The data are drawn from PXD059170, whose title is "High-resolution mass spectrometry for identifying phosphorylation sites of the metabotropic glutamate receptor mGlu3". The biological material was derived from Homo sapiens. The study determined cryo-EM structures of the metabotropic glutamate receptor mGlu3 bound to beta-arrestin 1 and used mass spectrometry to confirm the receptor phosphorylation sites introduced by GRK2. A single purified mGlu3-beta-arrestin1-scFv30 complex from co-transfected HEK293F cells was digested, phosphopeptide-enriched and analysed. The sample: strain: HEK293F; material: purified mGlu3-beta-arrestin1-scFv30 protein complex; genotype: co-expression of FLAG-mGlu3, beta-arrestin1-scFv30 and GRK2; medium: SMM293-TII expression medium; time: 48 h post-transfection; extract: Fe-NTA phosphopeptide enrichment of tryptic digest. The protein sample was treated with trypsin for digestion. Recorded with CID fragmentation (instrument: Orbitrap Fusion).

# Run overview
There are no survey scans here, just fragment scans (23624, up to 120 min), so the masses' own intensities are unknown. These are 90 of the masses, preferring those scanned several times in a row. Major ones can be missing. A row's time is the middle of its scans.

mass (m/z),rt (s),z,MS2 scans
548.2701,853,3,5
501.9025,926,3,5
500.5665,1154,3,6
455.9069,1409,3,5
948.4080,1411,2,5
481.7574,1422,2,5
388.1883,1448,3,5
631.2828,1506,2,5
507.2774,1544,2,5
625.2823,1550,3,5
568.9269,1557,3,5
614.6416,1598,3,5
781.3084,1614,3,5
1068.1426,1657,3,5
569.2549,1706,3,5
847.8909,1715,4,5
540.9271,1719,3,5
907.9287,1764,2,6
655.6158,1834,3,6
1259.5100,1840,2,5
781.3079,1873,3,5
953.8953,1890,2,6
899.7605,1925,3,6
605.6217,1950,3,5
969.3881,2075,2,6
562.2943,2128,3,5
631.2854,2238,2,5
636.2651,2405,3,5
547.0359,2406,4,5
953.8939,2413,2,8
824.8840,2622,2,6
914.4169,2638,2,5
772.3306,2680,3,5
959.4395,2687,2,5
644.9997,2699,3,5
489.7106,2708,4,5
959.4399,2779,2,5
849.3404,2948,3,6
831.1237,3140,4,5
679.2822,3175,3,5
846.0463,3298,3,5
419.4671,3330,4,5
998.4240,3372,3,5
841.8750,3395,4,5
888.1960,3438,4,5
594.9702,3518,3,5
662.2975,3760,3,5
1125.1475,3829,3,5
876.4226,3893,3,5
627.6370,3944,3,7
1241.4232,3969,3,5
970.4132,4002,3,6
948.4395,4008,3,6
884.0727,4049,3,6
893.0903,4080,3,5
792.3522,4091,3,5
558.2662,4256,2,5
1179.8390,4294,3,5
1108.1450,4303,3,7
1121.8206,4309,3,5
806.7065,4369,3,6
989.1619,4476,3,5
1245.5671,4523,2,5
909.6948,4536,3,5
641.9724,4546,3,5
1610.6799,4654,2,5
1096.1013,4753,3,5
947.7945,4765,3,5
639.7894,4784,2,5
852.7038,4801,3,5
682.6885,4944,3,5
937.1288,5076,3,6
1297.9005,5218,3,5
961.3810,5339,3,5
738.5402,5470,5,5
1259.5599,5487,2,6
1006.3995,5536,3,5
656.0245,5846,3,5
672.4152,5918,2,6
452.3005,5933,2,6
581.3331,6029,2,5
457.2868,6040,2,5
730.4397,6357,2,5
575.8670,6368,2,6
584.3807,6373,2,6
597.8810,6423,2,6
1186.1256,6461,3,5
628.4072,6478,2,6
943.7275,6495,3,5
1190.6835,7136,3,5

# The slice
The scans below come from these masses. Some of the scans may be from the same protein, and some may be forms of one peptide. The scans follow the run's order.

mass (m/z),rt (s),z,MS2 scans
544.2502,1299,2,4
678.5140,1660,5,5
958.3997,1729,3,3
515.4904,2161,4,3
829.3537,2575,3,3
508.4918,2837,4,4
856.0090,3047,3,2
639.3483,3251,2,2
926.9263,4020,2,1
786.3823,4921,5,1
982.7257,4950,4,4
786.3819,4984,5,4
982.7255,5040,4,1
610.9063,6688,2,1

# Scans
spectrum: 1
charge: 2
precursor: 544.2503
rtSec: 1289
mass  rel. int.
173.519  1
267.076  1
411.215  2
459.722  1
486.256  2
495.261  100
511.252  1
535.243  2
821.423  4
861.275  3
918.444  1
Top candidate: no confident match

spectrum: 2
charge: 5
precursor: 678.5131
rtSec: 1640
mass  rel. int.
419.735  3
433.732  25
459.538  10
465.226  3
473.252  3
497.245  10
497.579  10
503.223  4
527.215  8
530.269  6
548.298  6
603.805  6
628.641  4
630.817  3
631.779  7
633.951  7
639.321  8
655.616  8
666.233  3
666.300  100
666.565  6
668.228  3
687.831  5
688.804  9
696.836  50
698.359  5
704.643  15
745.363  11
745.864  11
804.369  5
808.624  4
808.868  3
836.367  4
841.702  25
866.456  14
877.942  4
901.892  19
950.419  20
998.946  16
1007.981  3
Top candidate: ASASRPQPAPADGADPPPAEEPEARPDGEGS[+79.9663]PGK (fairly high)
From: Breakpoint cluster region protein (BCR, P11274)
Ion assignments:
| m/z | ion |
|---|---|
| 433.732 | b9^2 |
| 459.538 | y13^3 |
| 473.252 | b5 |
| 527.215 | internal-PADGAD |
| 603.805 | b13^2 |
| 633.951 | y18^3 |
| 639.321 | b14^2 |
| 666.300 | y19^3 |
| 687.831 | b15-18^2 |
| 688.804 | y13^2 |
| 696.836 | b15^2 |
| 698.359 | b7 |
| 704.643 | y20^3 |
| 745.363 | b16^2 |
| 745.864 | b16^2 13C |
| 841.702 | y25^3 |
| 866.456 | b9 |
| 877.942 | b19^2 |
| 901.892 | y17^2 |
| 950.419 | y18^2 |
| 998.946 | y19^2 |

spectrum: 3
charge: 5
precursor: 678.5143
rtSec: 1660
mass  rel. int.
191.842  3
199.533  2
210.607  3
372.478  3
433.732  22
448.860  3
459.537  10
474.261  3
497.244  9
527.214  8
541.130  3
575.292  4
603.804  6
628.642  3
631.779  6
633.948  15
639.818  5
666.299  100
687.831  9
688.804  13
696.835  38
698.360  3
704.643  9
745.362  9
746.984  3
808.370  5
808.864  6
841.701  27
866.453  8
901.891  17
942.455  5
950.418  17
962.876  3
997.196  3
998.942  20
Same precursor as scan 2 and at about the same time. The peaks in common include scan 2's y13^3, y17^2, y18^2, y18^3, y19^2, y19^3, y20^3 and y25^3.
Top candidate: ASASRPQPAPADGADPPPAEEPEARPDGEGS[+79.9663]PGK (fairly high)
From: Breakpoint cluster region protein (BCR, P11274)
Ion assignments:
| m/z | ion |
|---|---|
| 433.732 | b9^2 |
| 459.537 | y13^3 |
| 527.214 | internal-PADGAD |
| 575.292 | b12^2 |
| 603.804 | b13^2 |
| 633.948 | y18^3 |
| 639.818 | y13-98^2 |
| 666.299 | y19^3 |
| 687.831 | b15-18^2 |
| 688.804 | y13^2 |
| 696.835 | b15^2 |
| 698.360 | b7 |
| 704.643 | y20^3 |
| 745.362 | b16^2 |
| 841.701 | y25^3 |
| 866.453 | b9 |
| 901.891 | y17^2 |
| 942.455 | b20^2 |
| 950.418 | y18^2 |
| 998.942 | y19^2 |

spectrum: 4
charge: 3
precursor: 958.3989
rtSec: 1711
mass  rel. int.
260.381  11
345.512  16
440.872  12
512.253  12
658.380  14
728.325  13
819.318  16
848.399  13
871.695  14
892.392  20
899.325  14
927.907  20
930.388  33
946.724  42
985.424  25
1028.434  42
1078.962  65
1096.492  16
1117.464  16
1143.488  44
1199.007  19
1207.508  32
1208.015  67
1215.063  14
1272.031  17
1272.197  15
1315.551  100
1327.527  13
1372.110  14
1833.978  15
Top candidate: DQSEQETSDADQHVTSNASDSESSYR (fairly high)
From: Isoform 2 of Disks large homolog 1 (DLG1, Q12959-2)
Ion assignments:
| m/z | ion |
|---|---|
| 512.253 | y4 |
| 728.325 | y6 |
| 930.388 | y8 |
| 1028.434 | y19^2 |
| 1078.962 | y20^2 |
| 1143.488 | y21^2 |
| 1199.007 | y22-17^2 |
| 1207.508 | y22^2 |
| 1208.015 | y22^2 13C |
| 1272.031 | y23^2 |
| 1315.551 | y24^2 |

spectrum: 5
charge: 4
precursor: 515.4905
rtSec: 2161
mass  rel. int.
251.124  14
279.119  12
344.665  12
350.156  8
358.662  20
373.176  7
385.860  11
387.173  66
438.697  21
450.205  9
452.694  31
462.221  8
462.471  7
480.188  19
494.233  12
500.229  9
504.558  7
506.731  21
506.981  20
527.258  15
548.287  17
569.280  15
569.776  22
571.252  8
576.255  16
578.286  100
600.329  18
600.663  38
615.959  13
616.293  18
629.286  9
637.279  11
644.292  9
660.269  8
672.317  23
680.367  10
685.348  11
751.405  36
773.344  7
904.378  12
Top candidate: [+27.9949]-GQHEVHGMPSANTHNTWK (medium)
From: Stromal cell-derived factor 2-like protein 1 (SDF2L1, Q9HCN8), if the peptide is right
Ion assignments:
| m/z | ion |
|---|---|
| 358.662 | b6^2 |
| 385.860 | y10^3 |
| 387.173 | b7^2 |
| 452.694 | b8^2 |
| 462.221 | y16^4 |
| 462.471 | y16^4 13C |
| 480.188 | b4 |
| 494.233 | y13^3 |
| 504.558 | b14^3 |
| 527.258 | y14^3 |
| 548.287 | y4 |
| 569.280 | y10-18^2 |
| 569.776 | y10-17^2 |
| 571.252 | b11-18^2 |
| 576.255 | b16^3 |
| 578.286 | y10^2 |
| 615.959 | y16^3 |
| 616.293 | y16^3 13C |
| 637.279 | b12^2 |
| 672.317 | y12^2 |
| 685.348 | y5 |
| 773.344 | b7 |
| 904.378 | b8 |

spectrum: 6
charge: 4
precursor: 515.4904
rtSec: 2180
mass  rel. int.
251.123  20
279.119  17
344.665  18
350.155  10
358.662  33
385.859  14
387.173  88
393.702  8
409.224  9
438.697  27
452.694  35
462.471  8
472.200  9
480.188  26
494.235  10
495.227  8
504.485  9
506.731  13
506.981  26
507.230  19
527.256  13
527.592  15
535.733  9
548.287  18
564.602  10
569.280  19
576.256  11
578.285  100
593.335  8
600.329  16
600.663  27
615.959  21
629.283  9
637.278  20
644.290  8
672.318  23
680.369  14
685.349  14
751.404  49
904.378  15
Top candidate: [+27.9949]-GQHEVHGMPSANTHNTWK (medium)
From: Stromal cell-derived factor 2-like protein 1 (SDF2L1, Q9HCN8), if the peptide is right
Ion assignments:
| m/z | ion |
|---|---|
| 358.662 | b6^2 |
| 385.859 | y10^3 |
| 387.173 | b7^2 |
| 393.702 | y6^2 |
| 452.694 | b8^2 |
| 480.188 | b4 |
| 494.235 | y13^3 |
| 527.256 | y14^3 |
| 527.592 | y14^3 13C |
| 535.733 | b10-18^2 |
| 548.287 | y4 |
| 569.280 | y10-18^2 |
| 576.256 | b16^3 |
| 578.285 | y10^2 |
| 615.959 | y16^3 |
| 637.278 | b12^2 |
| 672.318 | y12^2 |
| 685.349 | y5 |
| 904.378 | b8 |

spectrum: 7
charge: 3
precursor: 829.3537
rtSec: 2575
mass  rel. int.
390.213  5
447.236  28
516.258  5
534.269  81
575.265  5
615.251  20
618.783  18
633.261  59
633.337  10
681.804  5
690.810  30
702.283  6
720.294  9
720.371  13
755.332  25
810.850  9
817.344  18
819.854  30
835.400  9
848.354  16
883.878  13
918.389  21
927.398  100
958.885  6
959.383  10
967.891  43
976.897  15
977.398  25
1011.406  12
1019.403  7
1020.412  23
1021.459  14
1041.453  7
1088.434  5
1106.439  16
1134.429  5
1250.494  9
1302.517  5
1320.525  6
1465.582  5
Top candidate: GTMDDISQEEGSSQGEDSVSGSQR (high)
From: Structural maintenance of chromosomes protein 1A (SMC1A, Q14683)
Ion assignments:
| m/z | ion |
|---|---|
| 390.213 | y3 |
| 447.236 | y4 |
| 516.258 | y5-18 |
| 534.269 | y5 |
| 575.265 | y11^2 |
| 615.251 | b6-18 |
| 618.783 | y12^2 |
| 633.261 | b6 |
| 633.337 | y6 |
| 681.804 | y14-18^2 |
| 690.810 | y14^2 |
| 702.283 | b7-18 |
| 720.294 | b7 |
| 720.371 | y7 |
| 755.332 | y15^2 |
| 810.850 | y16-18^2 |
| 819.854 | y16^2 |
| 835.400 | y8 |
| 848.354 | b8 |
| 883.878 | y17^2 |
| 918.389 | y18-18^2 |
| 927.398 | y18^2 |
| 959.383 | b9-18 |
| 977.398 | b9 |
| 1021.459 | y10 |
| 1041.453 | y20^2 |
| 1088.434 | b10-18 |
| 1106.439 | b10 |
| 1250.494 | b12 |
| 1465.582 | b14 |

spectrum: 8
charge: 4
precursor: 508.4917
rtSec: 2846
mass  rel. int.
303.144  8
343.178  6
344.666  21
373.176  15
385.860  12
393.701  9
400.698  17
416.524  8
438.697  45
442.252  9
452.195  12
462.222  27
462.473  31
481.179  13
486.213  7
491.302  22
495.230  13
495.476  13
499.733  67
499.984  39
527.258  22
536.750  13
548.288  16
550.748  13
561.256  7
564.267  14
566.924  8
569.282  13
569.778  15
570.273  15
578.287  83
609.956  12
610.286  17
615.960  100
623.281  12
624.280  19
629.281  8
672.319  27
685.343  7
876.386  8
Top candidate: GQHEVHGMPSANTHNTWK (high)
From: Stromal cell-derived factor 2-like protein 1 (SDF2L1, Q9HCN8)
Ion assignments:
| m/z | ion |
|---|---|
| 343.178 | y5^2 |
| 344.666 | b6^2 |
| 373.176 | b7^2 |
| 385.860 | y10^3 |
| 393.701 | y6^2 |
| 438.697 | b8^2 |
| 452.195 | b4 |
| 462.222 | y16^4 |
| 462.473 | y16^4 13C |
| 495.230 | b14^3 |
| 527.258 | y14^3 |
| 548.288 | y4 |
| 566.924 | b16^3 |
| 569.282 | y10-18^2 |
| 569.778 | y10-17^2 |
| 570.273 | y15^3 |
| 578.287 | y10^2 |
| 615.960 | y16^3 |
| 623.281 | b12^2 |
| 672.319 | y12^2 |
| 685.343 | y5 |
| 876.386 | b8 |

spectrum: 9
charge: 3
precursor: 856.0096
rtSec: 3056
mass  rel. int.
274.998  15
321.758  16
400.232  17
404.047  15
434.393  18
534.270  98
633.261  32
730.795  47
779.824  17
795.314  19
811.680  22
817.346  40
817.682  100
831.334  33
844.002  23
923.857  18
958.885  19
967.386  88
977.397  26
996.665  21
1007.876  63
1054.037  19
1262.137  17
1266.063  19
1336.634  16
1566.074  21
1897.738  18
Top candidate: GTMDDISQEEGSSQGEDS[+79.9663]VSGSQR (low); GTMDDISQEEGSS[+79.9663]QGEDSVSGSQR (very low); GTMDDISQEEGS[+79.9663]SQGEDSVSGSQR (very low)
From: Structural maintenance of chromosomes protein 1A (SMC1A, Q14683), if the peptide is right
Ion assignments, taking the likeliest candidate:
| m/z | ion |
|---|---|
| 534.270 | y5 |
| 633.261 | b6 |
| 730.795 | y14^2 |
| 795.314 | y15^2 |
| 831.334 | b8-17 |
| 923.857 | y17^2 |
| 967.386 | y18^2 |
| 977.397 | b9 |

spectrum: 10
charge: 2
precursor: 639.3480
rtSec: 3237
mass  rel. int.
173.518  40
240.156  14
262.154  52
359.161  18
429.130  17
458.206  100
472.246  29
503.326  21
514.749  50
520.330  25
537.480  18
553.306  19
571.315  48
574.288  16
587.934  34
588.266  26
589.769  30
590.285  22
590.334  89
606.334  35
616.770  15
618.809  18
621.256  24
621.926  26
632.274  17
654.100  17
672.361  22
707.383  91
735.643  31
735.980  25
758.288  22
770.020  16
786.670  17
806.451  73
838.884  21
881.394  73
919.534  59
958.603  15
Top candidate: TGAELVTCGSVLK (fairly high)
From: Stromal cell-derived factor 2-like protein 1 (SDF2L1, Q9HCN8)
Ion assignments:
| m/z | ion |
|---|---|
| 359.161 | b4 |
| 472.246 | b5 |
| 503.326 | y5 |
| 553.306 | b6-18 |
| 571.315 | b6 |
| 606.334 | y6 |
| 672.361 | b7 |
| 707.383 | y7 |
| 806.451 | y8 |
| 919.534 | y9 |

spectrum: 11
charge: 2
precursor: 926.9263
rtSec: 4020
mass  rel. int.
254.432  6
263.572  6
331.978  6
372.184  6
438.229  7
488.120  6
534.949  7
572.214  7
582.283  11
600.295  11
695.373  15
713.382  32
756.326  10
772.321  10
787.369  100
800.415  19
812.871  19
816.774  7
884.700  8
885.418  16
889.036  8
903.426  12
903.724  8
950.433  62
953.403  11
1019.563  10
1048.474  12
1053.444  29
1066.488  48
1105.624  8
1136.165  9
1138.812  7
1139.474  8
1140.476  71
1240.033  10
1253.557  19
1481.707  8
Top candidate: EVLEEISCYPENNDAK (fairly high)
From: Isoform 3 of Peripheral plasma membrane protein CASK (CASK, O14936-3) (or a close relative)
Ion assignments:
| m/z | ion |
|---|---|
| 372.184 | internal-LEE |
| 582.283 | b5-18 |
| 600.295 | b5 |
| 695.373 | b6-18 |
| 713.382 | b6 |
| 756.326 | y13^2 |
| 787.369 | y7 |
| 800.415 | b7 |
| 812.871 | y14^2 |
| 885.418 | b8-18 |
| 903.426 | b8 |
| 950.433 | y8 |
| 1048.474 | b9-18 |
| 1053.444 | y9 |
| 1066.488 | b9 |
| 1140.476 | y10 |
| 1253.557 | y11 |

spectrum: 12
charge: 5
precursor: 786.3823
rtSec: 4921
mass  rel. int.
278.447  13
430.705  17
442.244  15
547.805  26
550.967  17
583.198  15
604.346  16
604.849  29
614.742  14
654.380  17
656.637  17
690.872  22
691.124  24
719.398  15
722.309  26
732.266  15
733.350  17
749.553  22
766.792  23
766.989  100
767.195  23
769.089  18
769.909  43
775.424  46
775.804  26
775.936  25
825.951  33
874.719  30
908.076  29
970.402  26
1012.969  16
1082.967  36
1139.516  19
Top candidate: YRYQDEDT[+79.9663]PPQEHISPQITNEVIGPELVHVSEK (very low); YRYQDEDTPPQEHIS[+79.9663]PQITNEVIGPELVHVSEK (very low)
From: Isoform 2 of Disks large homolog 1 (DLG1, Q12959-2) (or a close relative), if the peptide is right
Ion assignments, taking the likeliest candidate:
| m/z | ion |
|---|---|
| 547.805 | y10^2 |
| 550.967 | y15^3 |
| 604.346 | y11^2 |
| 722.309 | b17^3 |
| 766.792 | prec-98^5 |
| 766.989 | prec-98^5 13C |
| 767.195 | prec-98^5 13C2 |
| 775.424 | y14^2 |
| 825.951 | y15^2 |
| 874.719 | b21^3 |
| 970.402 | b7 |
| 1082.967 | b17^2 |
| 1139.516 | b18^2 |

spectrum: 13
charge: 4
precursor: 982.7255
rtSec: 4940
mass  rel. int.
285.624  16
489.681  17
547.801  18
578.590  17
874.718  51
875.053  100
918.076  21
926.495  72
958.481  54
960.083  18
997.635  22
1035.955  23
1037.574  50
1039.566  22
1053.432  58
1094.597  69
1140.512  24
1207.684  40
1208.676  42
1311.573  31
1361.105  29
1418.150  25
Top candidate: YRYQDEDT[+79.9663]PPQEHISPQITNEVIGPELVHVSEK (low); YRYQDEDTPPQEHIS[+79.9663]PQITNEVIGPELVHVSEK (very low)
From: Isoform 2 of Disks large homolog 1 (DLG1, Q12959-2) (or a close relative), if the peptide is right
Ion assignments, taking the likeliest candidate:
| m/z | ion |
|---|---|
| 547.801 | y10^2 |
| 874.718 | b21^3 |
| 875.053 | b21^3 13C |
| 926.495 | y25^3 |
| 1037.574 | y9 |
| 1053.432 | b8-98 |
| 1094.597 | y10 |
| 1207.684 | y11 |
| 1311.573 | b21^2 |
| 1361.105 | b22^2 |

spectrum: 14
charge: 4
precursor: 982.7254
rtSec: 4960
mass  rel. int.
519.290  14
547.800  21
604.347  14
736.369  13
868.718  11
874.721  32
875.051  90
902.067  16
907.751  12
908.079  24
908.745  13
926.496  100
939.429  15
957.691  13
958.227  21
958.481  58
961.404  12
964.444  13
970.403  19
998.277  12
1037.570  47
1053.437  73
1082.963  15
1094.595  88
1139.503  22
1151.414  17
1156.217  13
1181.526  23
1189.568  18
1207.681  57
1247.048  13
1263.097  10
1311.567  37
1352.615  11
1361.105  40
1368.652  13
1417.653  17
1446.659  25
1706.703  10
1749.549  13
Top candidate: YRYQDEDT[+79.9663]PPQEHISPQITNEVIGPELVHVSEK (medium); Y[+79.9663]RYQDEDTPPQEHISPQITNEVIGPELVHVSEK (very low)
From: Isoform 2 of Disks large homolog 1 (DLG1, Q12959-2) (or a close relative)
Ion assignments, taking the likeliest candidate:
| m/z | ion |
|---|---|
| 519.290 | y9^2 |
| 547.800 | y10^2 |
| 604.347 | y11^2 |
| 874.721 | b21^3 |
| 875.051 | b21^3 13C |
| 907.751 | b22^3 |
| 908.079 | b22^3 13C |
| 926.496 | y25^3 |
| 958.227 | prec-98^4 |
| 958.481 | prec-98^4 13C |
| 961.404 | b15-18^2 |
| 964.444 | b24^3 |
| 970.403 | b7 |
| 1037.570 | y9 |
| 1053.437 | b8-98 |
| 1082.963 | b17^2 |
| 1094.595 | y10 |
| 1139.503 | b18^2 |
| 1151.414 | b8 |
| 1156.217 | b29^3 |
| 1181.526 | b19-17^2 |
| 1207.681 | y11 |
| 1247.048 | b20^2 |
| 1311.567 | b21^2 |
| 1361.105 | b22^2 |
| 1368.652 | b23-98^2 |
| 1417.653 | b23^2 |

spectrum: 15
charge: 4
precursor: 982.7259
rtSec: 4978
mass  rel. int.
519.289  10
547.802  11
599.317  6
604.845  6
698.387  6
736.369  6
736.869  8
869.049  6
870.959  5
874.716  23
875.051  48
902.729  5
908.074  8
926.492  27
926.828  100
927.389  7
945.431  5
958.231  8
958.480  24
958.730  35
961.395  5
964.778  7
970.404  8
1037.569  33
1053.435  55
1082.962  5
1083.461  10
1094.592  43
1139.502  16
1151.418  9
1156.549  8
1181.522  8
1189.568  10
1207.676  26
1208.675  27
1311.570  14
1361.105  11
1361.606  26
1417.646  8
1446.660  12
Top candidate: YRYQDEDT[+79.9663]PPQEHISPQITNEVIGPELVHVSEK (medium); Y[+79.9663]RYQDEDTPPQEHISPQITNEVIGPELVHVSEK (very low); YRYQDEDTPPQEHIS[+79.9663]PQITNEVIGPELVHVSEK (very low)
From: Isoform 2 of Disks large homolog 1 (DLG1, Q12959-2) (or a close relative)
Ion assignments, taking the likeliest candidate:
| m/z | ion |
|---|---|
| 519.289 | y9^2 |
| 547.802 | y10^2 |
| 599.317 | y5 |
| 698.387 | y6 |
| 874.716 | b21^3 |
| 875.051 | b21^3 13C |
| 926.492 | y25^3 |
| 945.431 | b23^3 |
| 958.231 | prec-98^4 |
| 958.480 | prec-98^4 13C |
| 958.730 | prec-98^4 13C2 |
| 961.395 | b15-18^2 |
| 970.404 | b7 |
| 1037.569 | y9 |
| 1053.435 | b8-98 |
| 1082.962 | b17^2 |
| 1083.461 | b17^2 13C |
| 1094.592 | y10 |
| 1139.502 | b18^2 |
| 1151.418 | b8 |
| 1181.522 | b19-17^2 |
| 1207.676 | y11 |
| 1208.675 | y11 13C |
| 1311.570 | b21^2 |
| 1361.105 | b22^2 |
| 1361.606 | b22^2 13C |
| 1417.646 | b23^2 |

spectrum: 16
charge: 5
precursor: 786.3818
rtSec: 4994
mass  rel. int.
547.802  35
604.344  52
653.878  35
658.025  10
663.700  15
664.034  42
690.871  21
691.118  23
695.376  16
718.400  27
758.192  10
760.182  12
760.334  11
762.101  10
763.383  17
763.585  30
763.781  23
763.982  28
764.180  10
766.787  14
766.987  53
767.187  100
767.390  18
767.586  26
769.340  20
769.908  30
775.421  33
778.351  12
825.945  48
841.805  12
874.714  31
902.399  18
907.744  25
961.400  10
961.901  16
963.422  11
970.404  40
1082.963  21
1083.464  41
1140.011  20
Top candidate: YRYQDEDT[+79.9663]PPQEHISPQITNEVIGPELVHVSEK (low); YRYQDEDTPPQEHIS[+79.9663]PQITNEVIGPELVHVSEK (very low); Y[+79.9663]RYQDEDTPPQEHISPQITNEVIGPELVHVSEK (very low); YRY[+79.9663]QDEDTPPQEHISPQITNEVIGPELVHVSEK (very low)
From: Isoform 2 of Disks large homolog 1 (DLG1, Q12959-2) (or a close relative)
Ion assignments, taking the likeliest candidate:
| m/z | ion |
|---|---|
| 547.802 | y10^2 |
| 604.344 | y11^2 |
| 653.878 | y12^2 |
| 663.700 | y18^3 |
| 718.400 | y13^2 |
| 766.787 | prec-98^5 |
| 766.987 | prec-98^5 13C |
| 767.187 | prec-98^5 13C2 |
| 767.390 | prec-98^5 13C3 |
| 775.421 | y14^2 |
| 825.945 | y15^2 |
| 874.714 | b21^3 |
| 907.744 | b22^3 |
| 961.400 | b15-18^2 |
| 961.901 | b15-17^2 |
| 970.404 | b7 |
| 1082.963 | b17^2 |
| 1083.464 | b17^2 13C |

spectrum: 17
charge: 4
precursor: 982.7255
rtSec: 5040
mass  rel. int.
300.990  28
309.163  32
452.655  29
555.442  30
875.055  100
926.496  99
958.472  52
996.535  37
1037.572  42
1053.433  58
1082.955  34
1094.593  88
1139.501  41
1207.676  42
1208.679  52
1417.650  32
Top candidate: YRYQDEDT[+79.9663]PPQEHISPQITNEVIGPELVHVSEK (low); YRYQDEDTPPQEHIS[+79.9663]PQITNEVIGPELVHVSEK (very low)
From: Isoform 2 of Disks large homolog 1 (DLG1, Q12959-2) (or a close relative), if the peptide is right
Ion assignments, taking the likeliest candidate:
| m/z | ion |
|---|---|
| 926.496 | y25^3 |
| 1037.572 | y9 |
| 1053.433 | b8-98 |
| 1082.955 | b17^2 |
| 1094.593 | y10 |
| 1139.501 | b18^2 |
| 1207.676 | y11 |
| 1208.679 | y11 13C |
| 1417.650 | b23^2 |

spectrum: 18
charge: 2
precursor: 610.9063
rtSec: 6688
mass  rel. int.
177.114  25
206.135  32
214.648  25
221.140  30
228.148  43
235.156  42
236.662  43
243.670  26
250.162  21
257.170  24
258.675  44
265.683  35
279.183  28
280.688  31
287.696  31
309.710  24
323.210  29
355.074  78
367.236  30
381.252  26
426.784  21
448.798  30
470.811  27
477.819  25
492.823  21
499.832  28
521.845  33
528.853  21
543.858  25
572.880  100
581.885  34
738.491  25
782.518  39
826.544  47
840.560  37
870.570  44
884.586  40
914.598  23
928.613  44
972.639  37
Top candidate: no confident match

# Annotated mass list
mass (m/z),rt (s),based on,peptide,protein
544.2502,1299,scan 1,unknown,-
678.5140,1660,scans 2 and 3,ASASRPQPAPADGADPPPAEEPEARPDGEGS[+79.9663]PGK,BCR
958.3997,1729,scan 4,DQSEQETSDADQHVTSNASDSESSYR,DLG1
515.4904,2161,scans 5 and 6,[+27.9949]-GQHEVHGMPSANTHNTWK (uncertain),"SDF2L1, if the peptide is right"
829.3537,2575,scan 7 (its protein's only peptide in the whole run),GTMDDISQEEGSSQGEDSVSGSQR,SMC1A (rests on one peptide)
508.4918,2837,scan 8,GQHEVHGMPSANTHNTWK,SDF2L1
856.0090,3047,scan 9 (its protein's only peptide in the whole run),GTMDDISQEEGSSQGEDS[+79.9663]VSGSQR (only a guess),"SMC1A, if the peptide is right (rests on one peptide)"
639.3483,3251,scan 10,TGAELVTCGSVLK,SDF2L1
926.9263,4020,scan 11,EVLEEISCYPENNDAK,CASK (or a close relative)
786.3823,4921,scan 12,YRYQDEDT[+79.9663]PPQEHISPQITNEVIGPELVHVSEK (only a guess),"DLG1 (or a close relative), if the peptide is right"
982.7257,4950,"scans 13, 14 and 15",YRYQDEDT[+79.9663]PPQEHISPQITNEVIGPELVHVSEK (site uncertain),DLG1 (or a close relative)
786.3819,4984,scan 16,YRYQDEDT[+79.9663]PPQEHISPQITNEVIGPELVHVSEK (site uncertain),DLG1 (or a close relative)
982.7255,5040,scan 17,YRYQDEDT[+79.9663]PPQEHISPQITNEVIGPELVHVSEK (only a guess),"DLG1 (or a close relative), if the peptide is right"
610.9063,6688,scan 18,unknown,-

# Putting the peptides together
- Scans 4, 14, 15 and 16: 2 peptides of Isoform 2 of Disks large homolog 1 (DLG1, Q12959-2). These scans cover residues 108-140 and 691-716 of its 926 residues. 1 of the peptides could also come from a close relative. Scans 12, 13 and 17 may belong here too.
- Scans 8 and 10: 2 peptides of Stromal cell-derived factor 2-like protein 1 (SDF2L1, Q9HCN8). These scans cover residues 31-43 and 184-201 of its 221 residues. Scans 5 and 6 may belong here too.